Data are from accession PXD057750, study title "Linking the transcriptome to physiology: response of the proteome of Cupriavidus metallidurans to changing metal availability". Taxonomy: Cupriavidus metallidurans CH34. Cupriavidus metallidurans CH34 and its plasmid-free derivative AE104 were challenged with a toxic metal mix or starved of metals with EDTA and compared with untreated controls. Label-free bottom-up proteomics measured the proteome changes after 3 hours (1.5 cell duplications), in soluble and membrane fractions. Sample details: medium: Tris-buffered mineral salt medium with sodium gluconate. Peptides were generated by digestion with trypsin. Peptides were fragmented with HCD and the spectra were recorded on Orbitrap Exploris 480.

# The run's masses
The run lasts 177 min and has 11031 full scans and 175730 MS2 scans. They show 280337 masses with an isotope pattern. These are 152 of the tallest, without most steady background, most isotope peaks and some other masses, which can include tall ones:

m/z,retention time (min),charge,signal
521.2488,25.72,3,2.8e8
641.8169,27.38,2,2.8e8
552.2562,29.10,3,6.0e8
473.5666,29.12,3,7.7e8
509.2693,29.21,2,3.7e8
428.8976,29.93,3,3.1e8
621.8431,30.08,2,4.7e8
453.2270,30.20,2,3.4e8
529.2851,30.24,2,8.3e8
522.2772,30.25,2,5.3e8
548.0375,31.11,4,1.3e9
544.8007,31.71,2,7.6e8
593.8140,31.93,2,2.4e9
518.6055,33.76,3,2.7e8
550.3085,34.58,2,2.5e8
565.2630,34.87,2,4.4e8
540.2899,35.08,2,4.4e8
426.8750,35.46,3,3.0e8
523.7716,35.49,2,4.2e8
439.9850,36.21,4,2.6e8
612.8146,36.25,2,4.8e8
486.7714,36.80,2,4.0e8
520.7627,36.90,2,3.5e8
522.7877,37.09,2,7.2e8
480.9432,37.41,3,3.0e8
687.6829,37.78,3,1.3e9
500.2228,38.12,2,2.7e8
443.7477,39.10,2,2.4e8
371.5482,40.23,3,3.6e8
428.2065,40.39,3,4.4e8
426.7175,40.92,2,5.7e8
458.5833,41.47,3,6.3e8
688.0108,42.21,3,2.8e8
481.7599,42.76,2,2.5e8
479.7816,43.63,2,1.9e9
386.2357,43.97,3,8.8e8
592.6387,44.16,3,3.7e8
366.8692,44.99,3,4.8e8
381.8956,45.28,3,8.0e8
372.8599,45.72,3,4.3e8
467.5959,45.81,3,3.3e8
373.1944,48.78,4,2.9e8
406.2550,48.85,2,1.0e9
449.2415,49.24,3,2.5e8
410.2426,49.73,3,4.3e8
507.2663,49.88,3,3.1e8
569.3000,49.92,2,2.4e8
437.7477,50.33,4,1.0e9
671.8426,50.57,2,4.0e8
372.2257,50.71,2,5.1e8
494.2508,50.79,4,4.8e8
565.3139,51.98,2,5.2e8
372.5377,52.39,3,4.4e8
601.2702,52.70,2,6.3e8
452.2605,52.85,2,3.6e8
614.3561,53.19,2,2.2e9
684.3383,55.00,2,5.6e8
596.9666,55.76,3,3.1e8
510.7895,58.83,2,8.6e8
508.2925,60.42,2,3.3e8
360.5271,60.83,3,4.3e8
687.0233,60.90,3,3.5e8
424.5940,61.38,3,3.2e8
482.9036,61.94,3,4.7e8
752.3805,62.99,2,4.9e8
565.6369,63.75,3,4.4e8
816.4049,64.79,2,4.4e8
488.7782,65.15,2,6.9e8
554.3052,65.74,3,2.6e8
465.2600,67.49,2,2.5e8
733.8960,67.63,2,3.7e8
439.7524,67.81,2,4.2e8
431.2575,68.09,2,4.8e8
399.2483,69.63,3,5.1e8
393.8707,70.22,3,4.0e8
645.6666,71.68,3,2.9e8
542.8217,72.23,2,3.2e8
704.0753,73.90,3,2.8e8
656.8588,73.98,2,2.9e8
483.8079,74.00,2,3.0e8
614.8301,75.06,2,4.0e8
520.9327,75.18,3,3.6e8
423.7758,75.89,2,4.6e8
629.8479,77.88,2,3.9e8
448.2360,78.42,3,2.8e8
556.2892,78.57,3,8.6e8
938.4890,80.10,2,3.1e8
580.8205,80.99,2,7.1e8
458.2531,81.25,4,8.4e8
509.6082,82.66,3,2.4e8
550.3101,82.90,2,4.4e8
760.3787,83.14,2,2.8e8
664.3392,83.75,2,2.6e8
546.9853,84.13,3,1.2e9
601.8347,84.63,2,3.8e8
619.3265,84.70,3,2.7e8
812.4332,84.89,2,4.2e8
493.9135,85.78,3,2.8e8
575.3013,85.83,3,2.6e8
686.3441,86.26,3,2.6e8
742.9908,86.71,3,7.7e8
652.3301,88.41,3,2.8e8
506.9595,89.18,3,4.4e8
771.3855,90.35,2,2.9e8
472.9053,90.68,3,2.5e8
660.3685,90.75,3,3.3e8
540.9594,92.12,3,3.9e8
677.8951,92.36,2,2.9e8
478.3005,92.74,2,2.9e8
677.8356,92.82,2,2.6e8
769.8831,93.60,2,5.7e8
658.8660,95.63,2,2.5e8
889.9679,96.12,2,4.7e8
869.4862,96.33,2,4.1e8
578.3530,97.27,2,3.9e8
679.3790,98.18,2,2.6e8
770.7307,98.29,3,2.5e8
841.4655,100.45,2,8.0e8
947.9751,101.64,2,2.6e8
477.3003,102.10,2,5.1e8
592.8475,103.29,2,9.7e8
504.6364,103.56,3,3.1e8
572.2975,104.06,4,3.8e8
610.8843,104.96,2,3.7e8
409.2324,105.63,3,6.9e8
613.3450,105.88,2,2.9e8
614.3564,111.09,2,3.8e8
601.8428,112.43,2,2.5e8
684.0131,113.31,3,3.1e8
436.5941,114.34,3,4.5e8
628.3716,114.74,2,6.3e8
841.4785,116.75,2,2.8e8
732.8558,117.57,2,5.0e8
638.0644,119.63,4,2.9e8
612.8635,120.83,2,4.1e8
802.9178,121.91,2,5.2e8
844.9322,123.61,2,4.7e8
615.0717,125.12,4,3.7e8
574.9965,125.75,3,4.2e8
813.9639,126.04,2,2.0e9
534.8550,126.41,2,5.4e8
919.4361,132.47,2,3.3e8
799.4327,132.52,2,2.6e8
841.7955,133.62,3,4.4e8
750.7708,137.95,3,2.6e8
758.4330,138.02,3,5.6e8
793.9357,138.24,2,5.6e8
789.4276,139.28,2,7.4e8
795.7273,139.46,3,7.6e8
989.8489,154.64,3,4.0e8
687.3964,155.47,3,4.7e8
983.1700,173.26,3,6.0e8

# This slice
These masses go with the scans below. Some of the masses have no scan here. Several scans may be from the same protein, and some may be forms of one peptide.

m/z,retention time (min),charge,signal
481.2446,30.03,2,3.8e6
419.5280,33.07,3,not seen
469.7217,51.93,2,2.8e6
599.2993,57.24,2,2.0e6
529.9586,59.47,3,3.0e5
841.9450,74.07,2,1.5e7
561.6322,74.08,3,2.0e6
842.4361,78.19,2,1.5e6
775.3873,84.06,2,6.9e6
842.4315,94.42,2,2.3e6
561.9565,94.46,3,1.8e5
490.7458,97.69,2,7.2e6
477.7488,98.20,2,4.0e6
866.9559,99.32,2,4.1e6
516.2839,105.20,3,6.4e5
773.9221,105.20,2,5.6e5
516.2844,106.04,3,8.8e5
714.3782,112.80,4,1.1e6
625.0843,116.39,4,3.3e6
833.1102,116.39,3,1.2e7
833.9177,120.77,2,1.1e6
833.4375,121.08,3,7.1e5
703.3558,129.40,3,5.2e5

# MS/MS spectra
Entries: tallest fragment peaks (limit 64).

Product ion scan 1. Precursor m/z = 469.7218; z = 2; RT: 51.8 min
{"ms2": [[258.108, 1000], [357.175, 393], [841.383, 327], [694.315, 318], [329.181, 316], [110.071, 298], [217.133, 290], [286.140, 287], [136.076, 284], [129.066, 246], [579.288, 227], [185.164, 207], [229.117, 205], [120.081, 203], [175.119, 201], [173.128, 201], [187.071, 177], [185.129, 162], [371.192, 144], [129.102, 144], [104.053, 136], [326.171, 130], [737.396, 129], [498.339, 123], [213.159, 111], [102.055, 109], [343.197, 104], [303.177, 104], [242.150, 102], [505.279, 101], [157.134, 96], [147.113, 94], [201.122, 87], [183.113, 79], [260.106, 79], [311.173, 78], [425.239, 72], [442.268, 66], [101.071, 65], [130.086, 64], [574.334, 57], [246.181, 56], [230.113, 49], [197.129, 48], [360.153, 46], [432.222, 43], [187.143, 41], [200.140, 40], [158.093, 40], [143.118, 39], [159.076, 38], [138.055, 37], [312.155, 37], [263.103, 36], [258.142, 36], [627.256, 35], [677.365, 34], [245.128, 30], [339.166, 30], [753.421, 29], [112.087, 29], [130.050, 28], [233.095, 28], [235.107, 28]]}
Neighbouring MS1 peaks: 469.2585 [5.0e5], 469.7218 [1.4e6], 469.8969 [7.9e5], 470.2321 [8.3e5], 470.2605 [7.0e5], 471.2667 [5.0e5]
Fragment annotation: none
Suggested sequence: not identified

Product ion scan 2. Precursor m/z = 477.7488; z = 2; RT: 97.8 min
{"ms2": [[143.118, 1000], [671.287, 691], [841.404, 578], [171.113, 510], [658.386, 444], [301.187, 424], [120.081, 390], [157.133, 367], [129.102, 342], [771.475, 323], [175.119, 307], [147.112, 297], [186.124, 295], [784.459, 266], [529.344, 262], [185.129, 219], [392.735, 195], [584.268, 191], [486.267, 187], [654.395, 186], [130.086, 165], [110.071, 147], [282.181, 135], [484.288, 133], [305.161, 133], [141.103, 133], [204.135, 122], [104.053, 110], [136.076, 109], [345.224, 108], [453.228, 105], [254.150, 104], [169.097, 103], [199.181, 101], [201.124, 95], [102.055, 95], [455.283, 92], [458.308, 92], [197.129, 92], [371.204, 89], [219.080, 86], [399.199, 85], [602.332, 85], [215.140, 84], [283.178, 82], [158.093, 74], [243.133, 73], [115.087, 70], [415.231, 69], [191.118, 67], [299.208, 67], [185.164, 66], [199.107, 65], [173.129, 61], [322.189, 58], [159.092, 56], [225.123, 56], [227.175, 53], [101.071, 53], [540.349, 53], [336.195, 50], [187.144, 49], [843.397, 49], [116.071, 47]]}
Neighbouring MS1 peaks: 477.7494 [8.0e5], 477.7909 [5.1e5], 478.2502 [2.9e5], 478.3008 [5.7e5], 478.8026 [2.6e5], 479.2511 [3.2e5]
Fragment annotation: 175.119: y1 +R | 322.189: y2 +F | 453.228: y3 +M | 584.268: y4 +M | 841.404: y7 +GIS | 171.113: b2 +LG | 158.093: y1-NH3 | 305.161: y2-NH3 | 143.118: a2 | 104.053: M immonium | 120.081: F immonium
Suggested sequence: LGISMMFR
Certainty: good
From: Uncharacterized protein (Rmet_4753, Q1LE11)
Probable co-eluting peptide: ALIEALGLR, charge 2, m/z 478.30; its peaks: 185.129: b2 | 345.224: y3 | 458.308: y4 | 529.344: y5 | 658.386: y6 | 771.475: y7

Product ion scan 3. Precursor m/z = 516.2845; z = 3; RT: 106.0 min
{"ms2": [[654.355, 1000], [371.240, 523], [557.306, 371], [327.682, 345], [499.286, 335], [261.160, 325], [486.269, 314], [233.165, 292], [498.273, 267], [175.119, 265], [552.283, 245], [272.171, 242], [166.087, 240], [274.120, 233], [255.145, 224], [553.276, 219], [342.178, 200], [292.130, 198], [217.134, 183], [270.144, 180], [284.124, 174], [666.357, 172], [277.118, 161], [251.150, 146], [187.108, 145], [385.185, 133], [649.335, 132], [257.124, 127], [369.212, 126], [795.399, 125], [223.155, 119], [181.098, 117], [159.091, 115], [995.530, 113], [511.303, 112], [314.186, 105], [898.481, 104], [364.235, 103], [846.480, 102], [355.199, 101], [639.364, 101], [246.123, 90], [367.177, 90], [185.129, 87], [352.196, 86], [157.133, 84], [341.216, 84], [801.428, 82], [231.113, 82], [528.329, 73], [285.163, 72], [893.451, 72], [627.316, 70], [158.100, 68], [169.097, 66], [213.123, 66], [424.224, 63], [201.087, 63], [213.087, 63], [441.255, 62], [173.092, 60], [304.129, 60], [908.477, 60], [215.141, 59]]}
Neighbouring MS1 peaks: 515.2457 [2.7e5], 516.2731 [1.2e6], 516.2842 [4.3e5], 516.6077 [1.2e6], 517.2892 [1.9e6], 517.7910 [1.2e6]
Fragment annotation: 175.119: y1 +R | 553.276: y4 +TNY | 666.357: y5 +L | 795.399: y6 +E | 908.477: y7 +L | 251.150: b2 +HI | 364.235: b3 +L | 511.303: b4 +F | 639.364: b5 +Q | 441.255: b7^2 +LE | 649.335: y5-NH3 | 223.155: a2
Suggested sequence: HILFQLELTNYR
Certainty: firm
From: Uncharacterized protein (Rmet_4753, Q1LE11)
Probable co-eluting peptide: IFYQPPFPADVPR, charge 3, m/z 516.27; its peaks: 261.160: b2 | 272.171: y2 | 371.240: y3 | 424.224: b3 | 486.269: y4 | 552.283: b4 | 557.306: y5 | 654.355: y6 | 801.428: y7 | 893.451: b7 | 898.481: y8 | 995.530: y9

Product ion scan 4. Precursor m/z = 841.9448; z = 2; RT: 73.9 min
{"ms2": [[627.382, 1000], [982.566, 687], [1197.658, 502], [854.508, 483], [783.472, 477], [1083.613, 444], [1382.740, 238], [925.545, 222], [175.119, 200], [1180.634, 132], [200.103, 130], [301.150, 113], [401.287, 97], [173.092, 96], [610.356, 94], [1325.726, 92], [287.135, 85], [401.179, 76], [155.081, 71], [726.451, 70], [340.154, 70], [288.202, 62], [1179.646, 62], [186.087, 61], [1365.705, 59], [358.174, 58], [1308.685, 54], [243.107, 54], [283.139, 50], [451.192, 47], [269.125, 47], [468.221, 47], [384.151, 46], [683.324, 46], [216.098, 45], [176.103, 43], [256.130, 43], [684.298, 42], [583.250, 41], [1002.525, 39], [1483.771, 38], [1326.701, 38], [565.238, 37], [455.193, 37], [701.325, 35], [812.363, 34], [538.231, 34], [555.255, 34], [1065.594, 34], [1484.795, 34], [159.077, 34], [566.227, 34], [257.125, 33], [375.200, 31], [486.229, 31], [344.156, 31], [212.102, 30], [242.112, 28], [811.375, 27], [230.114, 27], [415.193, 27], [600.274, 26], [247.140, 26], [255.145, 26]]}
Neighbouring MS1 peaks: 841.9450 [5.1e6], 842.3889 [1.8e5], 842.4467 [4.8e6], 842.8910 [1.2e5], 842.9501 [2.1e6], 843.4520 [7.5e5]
Fragment annotation: 175.119: y1 +R | 288.202: y2 +L | 401.287: y3 +L | 627.382: y5 +PE | 726.451: y6 +V | 783.472: y7 +G | 854.508: y8 +A | 925.545: y9 +A | 982.566: y10 +G | 1083.613: y11 +T | 1197.658: y12 +N | 1325.726: y13 +Q | 1382.740: y14 +G | 200.103: b3 +GAA | 301.150: b4 +T | 358.174: b5 +G | 486.229: b6 +Q | 600.274: b7 +N | 701.325: b8 +T | 610.356: y5-NH3 | 1179.646: y12-H2O | 1180.634: y12-NH3 | 1308.685: y13-NH3 | 1365.705: y14-NH3 | 283.139: b4-H2O | 468.221: b6-H2O | 583.250: b7-NH3 | 684.298: b8-NH3 | 811.375: b10-H2O | 155.081: int. AT-H2O | 159.077: int. TG | 173.092: int. AT | 186.087: int. GQ | 212.102: int. ATG-H2O | 216.098: int. NT | 230.114: int. ATG | 243.107: int. QN | 257.125: int. GAAG | 269.125: int. TGQ-H2O | 287.135: int. TGQ | 344.156: int. QNT | 401.179: int. TGQN
Suggested sequence: GAATGQNTGAAGVPELLR
Certainty: firm
From: Uncharacterized protein (Rmet_4753, Q1LE11)

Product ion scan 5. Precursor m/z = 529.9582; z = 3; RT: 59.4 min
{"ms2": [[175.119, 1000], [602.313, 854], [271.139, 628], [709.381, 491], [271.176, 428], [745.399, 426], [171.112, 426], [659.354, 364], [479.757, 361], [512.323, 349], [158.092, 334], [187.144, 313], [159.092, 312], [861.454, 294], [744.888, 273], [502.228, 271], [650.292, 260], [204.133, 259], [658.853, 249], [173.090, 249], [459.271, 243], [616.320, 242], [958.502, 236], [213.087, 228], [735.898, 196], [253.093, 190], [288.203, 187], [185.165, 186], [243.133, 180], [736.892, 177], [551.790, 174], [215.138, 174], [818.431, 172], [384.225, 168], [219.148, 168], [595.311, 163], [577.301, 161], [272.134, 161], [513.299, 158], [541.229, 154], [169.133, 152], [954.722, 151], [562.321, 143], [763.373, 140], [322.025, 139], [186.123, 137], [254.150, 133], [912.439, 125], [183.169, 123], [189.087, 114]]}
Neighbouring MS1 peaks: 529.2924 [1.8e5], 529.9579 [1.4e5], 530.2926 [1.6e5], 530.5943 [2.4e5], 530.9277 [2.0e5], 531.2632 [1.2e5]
Fragment annotation: 175.119: y1 +R | 459.271: y4 +VAN | 551.790: y9^2 | 602.313: y10^2 +T | 658.853: y11^2 +I | 709.381: y12^2 +T | 744.888: y13^2 +A | 171.112: b2 +VA | 158.092: y1-NH3 | 272.134: y2-NH3 | 735.898: y13-H2O^2 | 254.150: b3-H2O | 659.354: y11^2 isotope
Suggested sequence: VATITFQRPDVANR
Certainty: firm
From: Enoyl-CoA hydratase/isomerase (Rmet_4100, Q1LFV9)

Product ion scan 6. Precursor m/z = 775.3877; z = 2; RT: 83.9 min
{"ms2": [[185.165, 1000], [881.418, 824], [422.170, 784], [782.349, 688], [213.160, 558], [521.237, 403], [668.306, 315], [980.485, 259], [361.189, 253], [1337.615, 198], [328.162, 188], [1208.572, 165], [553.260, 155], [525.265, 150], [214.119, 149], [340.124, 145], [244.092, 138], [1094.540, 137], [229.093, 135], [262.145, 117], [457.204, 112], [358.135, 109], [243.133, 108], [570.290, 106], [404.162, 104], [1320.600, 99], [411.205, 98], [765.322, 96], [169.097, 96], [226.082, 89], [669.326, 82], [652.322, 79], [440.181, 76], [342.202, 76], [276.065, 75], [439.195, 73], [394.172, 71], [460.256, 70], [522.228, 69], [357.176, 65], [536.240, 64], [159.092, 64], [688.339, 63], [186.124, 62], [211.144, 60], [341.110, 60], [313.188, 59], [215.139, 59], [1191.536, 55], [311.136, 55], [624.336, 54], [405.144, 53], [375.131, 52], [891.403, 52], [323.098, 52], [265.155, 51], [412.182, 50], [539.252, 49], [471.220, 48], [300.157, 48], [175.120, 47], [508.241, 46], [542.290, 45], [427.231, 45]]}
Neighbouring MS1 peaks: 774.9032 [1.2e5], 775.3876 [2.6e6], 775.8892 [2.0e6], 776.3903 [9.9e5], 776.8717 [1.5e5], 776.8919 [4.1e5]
Fragment annotation: none
Suggested sequence: none found

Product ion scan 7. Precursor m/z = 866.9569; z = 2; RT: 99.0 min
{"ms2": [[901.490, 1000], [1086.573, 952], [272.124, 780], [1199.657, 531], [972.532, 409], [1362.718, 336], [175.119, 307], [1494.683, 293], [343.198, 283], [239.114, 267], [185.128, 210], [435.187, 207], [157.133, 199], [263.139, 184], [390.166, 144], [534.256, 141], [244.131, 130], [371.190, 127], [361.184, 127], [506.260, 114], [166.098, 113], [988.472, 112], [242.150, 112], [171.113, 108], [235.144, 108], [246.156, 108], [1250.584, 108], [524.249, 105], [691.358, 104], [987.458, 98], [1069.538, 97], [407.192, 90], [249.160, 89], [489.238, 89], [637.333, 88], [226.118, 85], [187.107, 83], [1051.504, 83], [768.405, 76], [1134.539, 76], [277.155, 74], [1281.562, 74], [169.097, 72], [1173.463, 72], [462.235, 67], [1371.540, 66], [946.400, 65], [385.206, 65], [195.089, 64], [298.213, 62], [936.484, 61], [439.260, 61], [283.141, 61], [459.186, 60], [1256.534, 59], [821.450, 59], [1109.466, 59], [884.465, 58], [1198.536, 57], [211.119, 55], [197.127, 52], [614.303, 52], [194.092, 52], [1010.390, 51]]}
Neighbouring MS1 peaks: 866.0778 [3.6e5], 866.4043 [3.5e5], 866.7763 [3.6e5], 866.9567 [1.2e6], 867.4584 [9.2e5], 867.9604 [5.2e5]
Fragment annotation: 175.119: y1 +R | 691.358: y6 | 901.490: y8 +PI | 972.532: y9 +A | 1086.573: y10 +N | 1199.657: y11 +I | 1362.718: y12 +Y | 272.124: b3 +VGD | 371.190: b4 +V | 534.256: b5 +Y | 884.465: y8-NH3 | 1069.538: y10-NH3 | 244.131: a3 | 343.198: a4 | 506.260: a5 | 157.133: int. AL-CO | 169.097: int. AP | 185.128: int. AL | 235.144: int. VY-CO | 249.160: int. YI-CO | 263.139: int. VY | 277.155: int. YI | 283.141: int. NAP | 435.187: int. GDVY | 462.235: int. YINA
Suggested sequence: VGDVYINAPIC(+57.02)TAALR
Certainty: firm
From: Uncharacterized protein (Rmet_4753, Q1LE11)
Probable co-eluting peptide: AVAFM(+15.99)M(+15.99)DDALLYGER, charge 2, m/z 867.40; its peaks: 171.113: b2 | 242.150: b3 | 361.184: y3 | 524.249: y4 | 637.333: y5 | 821.450: y7 | 936.484: y8 | 1051.504: y9 | 1198.536: y10

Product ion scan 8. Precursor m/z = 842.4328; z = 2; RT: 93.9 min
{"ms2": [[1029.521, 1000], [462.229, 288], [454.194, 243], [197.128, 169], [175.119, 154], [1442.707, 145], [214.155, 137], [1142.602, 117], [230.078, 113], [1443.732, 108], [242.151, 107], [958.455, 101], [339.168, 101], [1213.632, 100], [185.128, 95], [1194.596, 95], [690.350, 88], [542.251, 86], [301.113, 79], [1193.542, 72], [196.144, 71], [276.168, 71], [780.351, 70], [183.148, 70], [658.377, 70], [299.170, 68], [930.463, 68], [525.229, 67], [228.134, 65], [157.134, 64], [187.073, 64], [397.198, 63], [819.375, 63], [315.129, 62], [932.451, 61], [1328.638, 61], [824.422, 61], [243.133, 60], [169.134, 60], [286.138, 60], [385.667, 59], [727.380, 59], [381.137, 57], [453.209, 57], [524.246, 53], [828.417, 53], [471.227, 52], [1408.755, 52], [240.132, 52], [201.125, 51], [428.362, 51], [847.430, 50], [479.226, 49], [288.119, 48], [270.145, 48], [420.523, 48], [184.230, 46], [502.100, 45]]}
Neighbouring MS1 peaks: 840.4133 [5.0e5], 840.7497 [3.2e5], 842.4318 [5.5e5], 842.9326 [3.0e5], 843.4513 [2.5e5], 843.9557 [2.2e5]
Fragment annotation: 175.119: y1 +R | 276.168: y2 +T | 462.229: y4 +GE | 690.350: y6 +ID | 819.375: y7 +E | 932.451: y8 +I | 1029.521: y9 +P | 1142.602: y10 +L | 1213.632: y11 +A | 1442.707: y13 +ND | 242.151: b2 +QL | 471.227: b4 +ND | 542.251: b5 +A | 339.168: b3-NH3 | 453.209: b4-H2O | 454.194: b4-NH3 | 524.246: b5-H2O | 525.229: b5-NH3 | 214.155: a2 | 157.134: int. AL-CO | 185.128: int. AL | 187.073: int. DA | 228.134: int. LN | 230.078: int. ND | 243.133: int. IE | 286.138: int. IDG | 288.119: int. GET | 301.113: int. NDA
Suggested sequence: QLNDALPIEIDGETR
Certainty: firm
From: Uncharacterized protein (Rmet_4753, Q1LE11)

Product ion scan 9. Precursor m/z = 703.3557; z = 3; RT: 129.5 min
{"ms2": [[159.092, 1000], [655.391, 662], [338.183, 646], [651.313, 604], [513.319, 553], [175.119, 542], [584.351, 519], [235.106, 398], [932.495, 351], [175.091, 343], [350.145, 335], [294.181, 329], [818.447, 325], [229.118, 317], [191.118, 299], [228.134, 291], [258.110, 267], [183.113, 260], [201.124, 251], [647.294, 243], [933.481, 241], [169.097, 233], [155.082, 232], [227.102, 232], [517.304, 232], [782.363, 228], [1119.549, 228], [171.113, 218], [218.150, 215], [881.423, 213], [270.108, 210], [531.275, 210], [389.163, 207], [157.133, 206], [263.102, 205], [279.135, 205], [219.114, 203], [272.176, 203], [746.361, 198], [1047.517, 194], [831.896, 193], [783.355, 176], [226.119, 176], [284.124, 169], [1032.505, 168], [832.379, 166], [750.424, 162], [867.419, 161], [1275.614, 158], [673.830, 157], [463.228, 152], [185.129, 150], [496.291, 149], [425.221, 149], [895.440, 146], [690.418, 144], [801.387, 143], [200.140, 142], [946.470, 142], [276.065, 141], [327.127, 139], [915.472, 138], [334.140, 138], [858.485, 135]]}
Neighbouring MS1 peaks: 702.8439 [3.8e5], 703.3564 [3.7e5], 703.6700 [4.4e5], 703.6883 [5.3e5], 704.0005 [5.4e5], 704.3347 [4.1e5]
Fragment annotation: 175.119: y1 +R | 513.319: y4 +PLQ | 584.351: y5 +A | 655.391: y6 +A | 818.447: y7 +Y | 932.495: y8 +N | 155.082: b2 +GP | 801.387: b8 | 496.291: y4-NH3 | 915.472: y8-NH3
Suggested sequence: GPM(+15.99)LDLASFEVNYAAPLQR
Certainty: good
From: Uncharacterized protein (Rmet_4753, Q1LE11)

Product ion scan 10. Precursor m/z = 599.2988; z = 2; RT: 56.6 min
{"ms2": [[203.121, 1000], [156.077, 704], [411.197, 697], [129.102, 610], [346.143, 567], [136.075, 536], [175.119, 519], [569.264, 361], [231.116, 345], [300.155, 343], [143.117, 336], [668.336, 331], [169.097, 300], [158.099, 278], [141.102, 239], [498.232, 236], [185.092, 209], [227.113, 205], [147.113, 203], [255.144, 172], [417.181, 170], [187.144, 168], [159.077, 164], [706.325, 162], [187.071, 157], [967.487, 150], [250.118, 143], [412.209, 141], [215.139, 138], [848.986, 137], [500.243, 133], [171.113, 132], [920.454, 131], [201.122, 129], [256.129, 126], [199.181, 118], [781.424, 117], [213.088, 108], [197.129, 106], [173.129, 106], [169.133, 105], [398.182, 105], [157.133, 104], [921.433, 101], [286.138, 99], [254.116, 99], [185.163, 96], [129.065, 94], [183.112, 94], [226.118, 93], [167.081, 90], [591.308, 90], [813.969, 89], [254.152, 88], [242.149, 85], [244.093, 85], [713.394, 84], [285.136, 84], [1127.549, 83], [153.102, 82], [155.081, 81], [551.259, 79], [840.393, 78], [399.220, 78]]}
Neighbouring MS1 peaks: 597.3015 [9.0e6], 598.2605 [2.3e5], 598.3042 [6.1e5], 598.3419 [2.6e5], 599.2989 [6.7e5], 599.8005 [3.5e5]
Fragment annotation: 156.077: y1 +H | 227.113: y2 +A | 411.197: y4 +PS | 498.232: y5 +S | 569.264: y6 +A | 285.136: y6^2 | 668.336: y7 +V | 781.424: y8 +L | 967.487: y10 +DA | 231.116: b2 +MV | 346.143: b3 +D | 417.181: b4 +A | 551.259: y6-H2O | 203.121: a2 | 256.129: int. ASP | 286.138: int. VDA | 300.155: int. DAL | 399.220: int. VDAL
Suggested sequence: MVDALVASPSAH
Certainty: firm
From: UDP-N-acetylmuramoyl-tripeptide--D-alanyl-D-alanine ligase (murF, Q1LIM2)

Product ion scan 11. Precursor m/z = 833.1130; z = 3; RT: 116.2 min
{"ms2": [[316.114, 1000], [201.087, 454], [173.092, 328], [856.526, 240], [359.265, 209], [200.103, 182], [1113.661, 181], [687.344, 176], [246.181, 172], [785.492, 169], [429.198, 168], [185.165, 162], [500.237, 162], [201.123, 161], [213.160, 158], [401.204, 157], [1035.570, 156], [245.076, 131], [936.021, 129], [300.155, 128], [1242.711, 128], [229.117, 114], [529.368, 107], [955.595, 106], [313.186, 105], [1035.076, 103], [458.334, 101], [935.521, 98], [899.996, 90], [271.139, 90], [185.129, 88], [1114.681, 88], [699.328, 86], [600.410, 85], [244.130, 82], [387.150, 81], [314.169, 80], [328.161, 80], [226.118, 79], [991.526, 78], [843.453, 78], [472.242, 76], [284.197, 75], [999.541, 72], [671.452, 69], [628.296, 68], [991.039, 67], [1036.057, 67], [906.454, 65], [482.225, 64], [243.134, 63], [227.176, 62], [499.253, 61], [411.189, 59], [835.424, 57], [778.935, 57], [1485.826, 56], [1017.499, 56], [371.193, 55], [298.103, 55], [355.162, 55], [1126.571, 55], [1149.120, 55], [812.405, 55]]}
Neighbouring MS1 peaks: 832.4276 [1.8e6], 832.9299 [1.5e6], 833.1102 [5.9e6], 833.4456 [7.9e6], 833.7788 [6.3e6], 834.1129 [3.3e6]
Fragment annotation: 246.181: y2 +VK | 359.265: y3 +L | 458.334: y4 +V | 529.368: y5 +A | 600.410: y6 +A | 671.452: y7 +A | 785.492: y8 +N | 856.526: y9 +A | 955.595: y10 +V | 1113.661: y12 +GT | 1242.711: y13 +E | 1485.826: y15 +DK | 778.935: y16^2 +A | 843.453: y17^2 +E | 899.996: y18^2 +L | 935.521: y19^2 +A | 999.541: y20^2 +Q | 1035.076: y21^2 +A | 1149.120: y23^2 +DL | 201.087: b2 +AE | 316.114: b3 +D | 429.198: b4 +L | 500.237: b5 +A | 628.296: b6 +Q | 699.328: b7 +A | 812.405: b8 +L | 1126.571: b23^2 | 991.039: y20-NH3^2 | 298.103: b3-H2O | 411.189: b4-H2O | 482.225: b5-H2O | 173.092: a2 | 401.204: a4 | 472.242: a5 | 185.129: int. LA | 185.165: int. VL-CO | 200.103: int. AQ | 201.123: int. TV | 213.160: int. VL | 229.117: int. DL | 243.134: int. LE | 244.130: int. DK | 245.076: int. ED | 271.139: int. AQA | 284.197: int. AVL | 300.155: int. DLA | 313.186: int. LAQ | 314.169: int. ALE | 328.161: int. ANAA | 936.021: y19^2 isotope | 1035.570: y21^2 isotope
Suggested sequence: AEDLAQALEADKEGTVANAAAVLVK
Certainty: firm
From: UDP-N-acetylmuramoyl-tripeptide--D-alanyl-D-alanine ligase (murF, Q1LIM2)

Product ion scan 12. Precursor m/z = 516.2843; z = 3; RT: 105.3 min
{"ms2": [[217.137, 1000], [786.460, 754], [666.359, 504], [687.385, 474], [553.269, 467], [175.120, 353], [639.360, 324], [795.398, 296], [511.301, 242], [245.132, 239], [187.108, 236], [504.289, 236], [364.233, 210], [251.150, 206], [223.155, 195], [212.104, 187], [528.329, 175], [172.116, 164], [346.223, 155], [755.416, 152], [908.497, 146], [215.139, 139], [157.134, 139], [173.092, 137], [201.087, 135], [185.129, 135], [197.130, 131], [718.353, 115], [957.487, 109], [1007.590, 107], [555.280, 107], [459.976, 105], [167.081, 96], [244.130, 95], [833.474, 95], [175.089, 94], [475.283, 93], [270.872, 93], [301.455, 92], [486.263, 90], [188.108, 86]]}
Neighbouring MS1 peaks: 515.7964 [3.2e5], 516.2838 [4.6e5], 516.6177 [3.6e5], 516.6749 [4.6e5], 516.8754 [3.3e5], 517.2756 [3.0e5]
The same precursor as scan 3. Shared peaks include that scan's b3, b4, b5, y1, y4, y5, y6 and y7.
Fragment annotation: 175.120: y1 +R | 553.269: y4 +TNY | 666.359: y5 +L | 795.398: y6 +E | 908.497: y7 +L | 251.150: b2 +HI | 364.233: b3 +L | 511.301: b4 +F | 639.360: b5 +Q | 346.223: b3-H2O | 223.155: a2
Suggested sequence: HILFQLELTNYR
Certainty: firm
From: Uncharacterized protein (Rmet_4753, Q1LE11)

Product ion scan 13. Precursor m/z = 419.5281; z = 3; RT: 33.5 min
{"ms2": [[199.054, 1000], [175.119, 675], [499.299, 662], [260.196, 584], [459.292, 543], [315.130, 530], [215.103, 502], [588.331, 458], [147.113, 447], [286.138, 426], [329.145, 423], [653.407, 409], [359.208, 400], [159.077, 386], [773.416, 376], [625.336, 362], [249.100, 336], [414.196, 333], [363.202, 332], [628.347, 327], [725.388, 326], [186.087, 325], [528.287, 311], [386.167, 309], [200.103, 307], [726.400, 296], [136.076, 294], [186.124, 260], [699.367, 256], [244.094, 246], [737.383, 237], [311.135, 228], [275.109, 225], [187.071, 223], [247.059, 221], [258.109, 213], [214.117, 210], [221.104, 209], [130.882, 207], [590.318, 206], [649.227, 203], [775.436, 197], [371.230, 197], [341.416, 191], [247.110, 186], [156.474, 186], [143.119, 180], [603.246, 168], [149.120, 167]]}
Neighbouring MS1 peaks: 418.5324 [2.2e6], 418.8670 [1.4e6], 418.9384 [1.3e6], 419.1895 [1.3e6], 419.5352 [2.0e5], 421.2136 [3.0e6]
Fragment annotation: none
Suggested sequence: unknown

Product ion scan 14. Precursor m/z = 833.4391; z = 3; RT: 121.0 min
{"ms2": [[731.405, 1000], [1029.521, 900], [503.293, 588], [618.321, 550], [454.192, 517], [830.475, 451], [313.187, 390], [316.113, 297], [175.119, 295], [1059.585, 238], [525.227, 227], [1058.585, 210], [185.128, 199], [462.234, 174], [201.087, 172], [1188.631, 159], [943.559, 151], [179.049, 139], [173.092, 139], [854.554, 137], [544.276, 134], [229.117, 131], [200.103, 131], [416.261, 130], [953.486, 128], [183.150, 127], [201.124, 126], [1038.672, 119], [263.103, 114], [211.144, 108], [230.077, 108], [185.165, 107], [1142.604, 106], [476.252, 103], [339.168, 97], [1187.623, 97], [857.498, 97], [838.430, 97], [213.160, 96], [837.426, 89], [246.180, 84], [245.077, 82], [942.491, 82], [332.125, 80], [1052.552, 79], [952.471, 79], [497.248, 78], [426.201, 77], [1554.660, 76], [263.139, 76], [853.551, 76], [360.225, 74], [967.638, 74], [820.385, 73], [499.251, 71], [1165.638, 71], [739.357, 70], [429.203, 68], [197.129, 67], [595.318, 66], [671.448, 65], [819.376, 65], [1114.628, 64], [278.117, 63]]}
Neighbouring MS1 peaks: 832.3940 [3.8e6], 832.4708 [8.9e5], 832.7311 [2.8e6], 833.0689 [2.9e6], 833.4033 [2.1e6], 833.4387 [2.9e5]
Fragment annotation: 246.180: y2 +VK | 671.448: y7 | 857.498: y9 +AN(+0.98) | 1114.628: y12 +GTV | 201.087: b2 +AE | 316.113: b3 +D | 429.203: b4 +L | 173.092: a2
Suggested sequence: AEDLAQALEADKEGTVAN(+0.98)AAAVLVK
Certainty: tentative
From: UDP-N-acetylmuramoyl-tripeptide--D-alanyl-D-alanine ligase (murF, Q1LIM2), if the peptide is right

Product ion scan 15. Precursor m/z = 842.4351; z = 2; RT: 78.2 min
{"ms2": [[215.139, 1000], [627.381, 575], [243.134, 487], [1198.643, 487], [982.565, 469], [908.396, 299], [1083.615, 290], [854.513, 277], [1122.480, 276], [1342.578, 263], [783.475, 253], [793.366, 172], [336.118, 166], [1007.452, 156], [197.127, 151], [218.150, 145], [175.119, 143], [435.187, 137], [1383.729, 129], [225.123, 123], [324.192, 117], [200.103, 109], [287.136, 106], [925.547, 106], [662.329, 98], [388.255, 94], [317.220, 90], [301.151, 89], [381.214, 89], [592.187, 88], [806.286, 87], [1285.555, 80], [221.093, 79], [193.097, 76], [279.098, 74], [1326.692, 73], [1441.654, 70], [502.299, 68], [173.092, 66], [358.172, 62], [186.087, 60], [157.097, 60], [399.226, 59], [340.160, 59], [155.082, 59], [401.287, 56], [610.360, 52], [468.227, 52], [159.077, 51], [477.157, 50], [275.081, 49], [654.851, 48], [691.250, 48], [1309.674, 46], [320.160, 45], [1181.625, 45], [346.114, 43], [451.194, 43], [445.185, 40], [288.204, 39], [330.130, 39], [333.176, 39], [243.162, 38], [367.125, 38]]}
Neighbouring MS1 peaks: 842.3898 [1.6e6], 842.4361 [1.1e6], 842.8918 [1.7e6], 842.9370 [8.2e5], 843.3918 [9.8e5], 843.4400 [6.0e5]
Compared with scan 4, this peptide measures about 0.98 Da heavier. Shared peaks include that scan's y2, y3, y5, y7, y8, y9, y10 and y11. Moved by the same mass: scan 4's y12 to 1198.643, y13 to 1326.692, y14 to 1383.729.
Fragment annotation: 175.119: y1 +R | 288.204: y2 +L | 401.287: y3 +L | 627.381: y5 +PE | 783.475: y7 +GV | 854.513: y8 +A | 925.547: y9 +A | 982.565: y10 +G | 1083.615: y11 +T | 1198.643: y12 +N(+0.98) | 1326.692: y13 +Q | 1383.729: y14 +G | 200.103: b3 +GAA | 301.151: b4 +T | 358.172: b5 +G | 610.360: y5-NH3 | 1181.625: y12-NH3 | 1309.674: y13-NH3 | 654.851: y13-H2O^2 | 340.160: b5-H2O | 287.136: int. TGQ
Suggested sequence: GAATGQN(+0.98)TGAAGVPELLR
Certainty: firm
From: Uncharacterized protein (Rmet_4753, Q1LE11)

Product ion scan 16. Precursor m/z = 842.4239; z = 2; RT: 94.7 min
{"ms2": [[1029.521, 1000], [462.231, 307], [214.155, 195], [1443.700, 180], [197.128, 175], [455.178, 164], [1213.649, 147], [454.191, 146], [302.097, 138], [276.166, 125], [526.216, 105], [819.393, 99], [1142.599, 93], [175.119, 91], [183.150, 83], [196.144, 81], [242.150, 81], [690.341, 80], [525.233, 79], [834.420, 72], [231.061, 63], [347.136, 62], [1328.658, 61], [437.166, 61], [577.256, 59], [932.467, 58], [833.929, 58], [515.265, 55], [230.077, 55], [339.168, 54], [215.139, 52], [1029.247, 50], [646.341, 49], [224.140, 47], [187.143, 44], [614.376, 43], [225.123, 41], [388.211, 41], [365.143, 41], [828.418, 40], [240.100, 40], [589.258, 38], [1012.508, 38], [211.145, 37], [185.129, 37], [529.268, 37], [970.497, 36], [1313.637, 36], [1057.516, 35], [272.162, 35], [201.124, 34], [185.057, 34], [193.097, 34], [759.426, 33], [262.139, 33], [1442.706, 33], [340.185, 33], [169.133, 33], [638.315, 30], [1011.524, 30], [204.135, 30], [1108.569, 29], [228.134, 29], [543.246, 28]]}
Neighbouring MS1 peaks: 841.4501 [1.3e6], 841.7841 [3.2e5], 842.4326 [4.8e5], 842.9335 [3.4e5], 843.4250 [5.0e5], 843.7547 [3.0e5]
The same precursor as scan 8. Recurring here: scan 8's y4, y6, y7, y8, y9, y10, y11 and y13.
Fragment annotation: 175.119: y1 +R | 276.166: y2 +T | 462.231: y4 +GE | 577.256: y5 +D | 690.341: y6 +I | 819.393: y7 +E | 932.467: y8 +I | 1029.521: y9 +P | 515.265: y9^2 | 1142.599: y10 +L | 1213.649: y11 +A | 1328.658: y12 +D | 1442.706: y13 +N | 242.150: b2 +QL | 224.140: b2-H2O | 225.123: b2-NH3 | 339.168: b3-NH3 | 454.191: b4-NH3 | 525.233: b5-NH3 | 638.315: b6-NH3 | 214.155: a2 | 183.150: int. LP-CO | 185.129: int. AL | 211.145: int. LP | 228.134: int. LN | 230.077: int. ND | 302.097: int. DGE | 340.185: int. PIE
Suggested sequence: QLNDALPIEIDGETR
Certainty: good
From: Uncharacterized protein (Rmet_4753, Q1LE11)

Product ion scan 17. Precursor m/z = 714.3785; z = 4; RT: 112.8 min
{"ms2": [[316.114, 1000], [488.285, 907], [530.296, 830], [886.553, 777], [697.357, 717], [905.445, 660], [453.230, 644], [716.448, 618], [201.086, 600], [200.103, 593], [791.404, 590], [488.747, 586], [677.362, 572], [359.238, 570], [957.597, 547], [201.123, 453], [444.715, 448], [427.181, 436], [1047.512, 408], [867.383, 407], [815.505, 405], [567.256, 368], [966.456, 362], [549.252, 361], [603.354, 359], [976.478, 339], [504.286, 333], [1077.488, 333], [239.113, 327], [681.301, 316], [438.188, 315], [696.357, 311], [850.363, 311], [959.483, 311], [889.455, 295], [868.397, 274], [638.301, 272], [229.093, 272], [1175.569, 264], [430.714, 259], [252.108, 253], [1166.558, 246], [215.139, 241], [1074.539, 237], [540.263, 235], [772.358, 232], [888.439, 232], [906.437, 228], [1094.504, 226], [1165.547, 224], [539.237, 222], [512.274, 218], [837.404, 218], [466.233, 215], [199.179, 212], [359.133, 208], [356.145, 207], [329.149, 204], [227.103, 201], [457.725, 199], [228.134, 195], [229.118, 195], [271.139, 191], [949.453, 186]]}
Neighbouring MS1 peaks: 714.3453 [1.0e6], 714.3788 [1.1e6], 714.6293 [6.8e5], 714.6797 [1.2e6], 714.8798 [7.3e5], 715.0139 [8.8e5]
Fragment annotation: 504.286: y4 | 603.354: y5 +V | 716.448: y6 +L | 815.505: y7 +V | 886.553: y8 +A | 957.597: y9 +A | 201.086: b2 +AE | 316.114: b3 +D | 949.453: b19^2 | 905.445: b18-NH3^2 | 976.478: b20-NH3^2 | 271.139: int. AQA
Suggested sequence: AEDLAQALEADKEGTVANAAAVLVK(+57.02)GSR
Certainty: speculative
From: UDP-N-acetylmuramoyl-tripeptide--D-alanyl-D-alanine ligase (murF, Q1LIM2), if the peptide is right

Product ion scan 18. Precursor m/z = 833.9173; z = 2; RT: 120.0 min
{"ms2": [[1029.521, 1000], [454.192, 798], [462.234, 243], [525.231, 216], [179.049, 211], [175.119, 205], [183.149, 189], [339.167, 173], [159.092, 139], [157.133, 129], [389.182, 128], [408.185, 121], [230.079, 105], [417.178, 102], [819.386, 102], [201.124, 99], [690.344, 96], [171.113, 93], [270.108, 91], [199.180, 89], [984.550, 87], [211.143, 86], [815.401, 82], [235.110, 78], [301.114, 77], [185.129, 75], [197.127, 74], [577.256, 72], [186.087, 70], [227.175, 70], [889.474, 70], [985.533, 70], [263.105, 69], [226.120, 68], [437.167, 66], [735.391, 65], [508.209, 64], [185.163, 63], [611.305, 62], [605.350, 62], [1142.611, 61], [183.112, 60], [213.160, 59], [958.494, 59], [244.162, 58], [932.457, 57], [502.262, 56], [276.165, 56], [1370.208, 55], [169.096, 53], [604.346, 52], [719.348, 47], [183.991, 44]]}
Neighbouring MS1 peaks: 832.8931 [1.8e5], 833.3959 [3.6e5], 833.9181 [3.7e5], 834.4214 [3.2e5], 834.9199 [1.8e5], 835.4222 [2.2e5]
Compared with scan 16, the neutral mass is about 17.01 Da lighter. Recurring here: that scan's y2, y4, y5, y6, y7, y8, y9 and y10.
Fragment annotation: 175.119: y1 +R | 276.165: y2 +T | 462.234: y4 +GE | 577.256: y5 +D | 690.344: y6 +I | 819.386: y7 +E | 932.457: y8 +I | 1029.521: y9 +P | 1142.611: y10 +L | 339.167: b3 +(-17.03)-QLN | 454.192: b4 +D | 525.231: b5 +A | 437.167: b4-NH3 | 508.209: b5-NH3 | 197.127: a2 | 157.133: int. AL-CO | 183.149: int. LP-CO | 185.129: int. AL | 211.143: int. LP | 230.079: int. ND | 301.114: int. NDA
Suggested sequence: (-17.03)-QLNDALPIEIDGETR
Certainty: firm
From: Uncharacterized protein (Rmet_4753, Q1LE11)

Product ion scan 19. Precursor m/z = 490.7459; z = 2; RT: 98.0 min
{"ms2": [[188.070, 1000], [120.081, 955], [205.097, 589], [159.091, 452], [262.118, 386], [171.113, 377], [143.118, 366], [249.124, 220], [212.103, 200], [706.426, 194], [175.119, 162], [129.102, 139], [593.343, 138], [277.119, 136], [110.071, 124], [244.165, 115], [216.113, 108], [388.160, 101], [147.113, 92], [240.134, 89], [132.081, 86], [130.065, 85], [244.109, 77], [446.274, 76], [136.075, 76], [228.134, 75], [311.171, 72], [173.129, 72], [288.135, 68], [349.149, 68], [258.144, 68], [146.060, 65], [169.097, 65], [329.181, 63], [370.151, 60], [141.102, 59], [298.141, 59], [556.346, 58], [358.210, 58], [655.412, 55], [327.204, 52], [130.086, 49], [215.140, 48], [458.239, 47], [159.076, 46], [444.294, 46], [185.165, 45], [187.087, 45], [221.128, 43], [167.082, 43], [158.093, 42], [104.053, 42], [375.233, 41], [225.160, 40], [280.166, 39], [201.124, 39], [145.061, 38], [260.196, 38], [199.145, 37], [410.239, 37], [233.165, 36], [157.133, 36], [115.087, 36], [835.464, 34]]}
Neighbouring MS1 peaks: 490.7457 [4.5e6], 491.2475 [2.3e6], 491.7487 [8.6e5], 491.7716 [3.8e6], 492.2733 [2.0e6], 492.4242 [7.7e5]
Fragment annotation: none
Suggested sequence: unassigned

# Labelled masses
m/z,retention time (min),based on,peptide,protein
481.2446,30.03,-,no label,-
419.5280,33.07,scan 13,no label,-
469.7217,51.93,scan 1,no label,-
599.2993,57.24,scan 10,MVDALVASPSAH,murF
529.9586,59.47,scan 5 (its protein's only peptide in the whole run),VATITFQRPDVANR,Enoyl-CoA hydratase/isomerase (Q1LFV9) (rests on one peptide)
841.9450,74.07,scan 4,GAATGQNTGAAGVPELLR,Uncharacterized protein (Q1LE11)
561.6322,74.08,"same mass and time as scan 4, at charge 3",GAATGQNTGAAGVPELLR,Uncharacterized protein (Q1LE11)
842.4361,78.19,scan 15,GAATGQN(+0.98)TGAAGVPELLR,Uncharacterized protein (Q1LE11)
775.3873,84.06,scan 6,no label,-
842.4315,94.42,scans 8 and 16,QLNDALPIEIDGETR,Uncharacterized protein (Q1LE11)
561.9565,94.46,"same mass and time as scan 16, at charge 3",QLNDALPIEIDGETR,Uncharacterized protein (Q1LE11)
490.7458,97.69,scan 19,no label,-
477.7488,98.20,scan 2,LGISMMFR,Uncharacterized protein (Q1LE11)
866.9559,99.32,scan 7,VGDVYINAPIC(+57.02)TAALR,Uncharacterized protein (Q1LE11)
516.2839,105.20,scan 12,HILFQLELTNYR,Uncharacterized protein (Q1LE11)
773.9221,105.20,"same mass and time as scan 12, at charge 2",HILFQLELTNYR,Uncharacterized protein (Q1LE11)
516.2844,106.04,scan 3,HILFQLELTNYR,Uncharacterized protein (Q1LE11)
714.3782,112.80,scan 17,AEDLAQALEADKEGTVANAAAVLVK(+57.02)GSR (only a guess),"murF, if the peptide is right"
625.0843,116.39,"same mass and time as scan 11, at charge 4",AEDLAQALEADKEGTVANAAAVLVK,murF
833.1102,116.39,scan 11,AEDLAQALEADKEGTVANAAAVLVK,murF
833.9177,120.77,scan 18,(-17.03)-QLNDALPIEIDGETR,Uncharacterized protein (Q1LE11)
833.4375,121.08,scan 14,AEDLAQALEADKEGTVAN(+0.98)AAAVLVK (only a guess),"murF, if the peptide is right"
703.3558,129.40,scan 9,GPM(+15.99)LDLASFEVNYAAPLQR,Uncharacterized protein (Q1LE11)

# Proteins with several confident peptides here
- Scans 2, 3, 4, 7, 8, 9, 12, 15, 16 and 18: 6 peptides of Uncharacterized protein (Rmet_4753, Q1LE11). These scans cover residues 89-106, 121-135, 146-176, 190-197 and 209-224 of its 224 residues.
- Scans 10 and 11: 2 peptides of UDP-N-acetylmuramoyl-tripeptide--D-alanyl-D-alanine ligase (murF, Q1LIM2). These scans cover residues 421-445 and 455-466 of its 466 residues. Scans 14 and 17 may belong here too.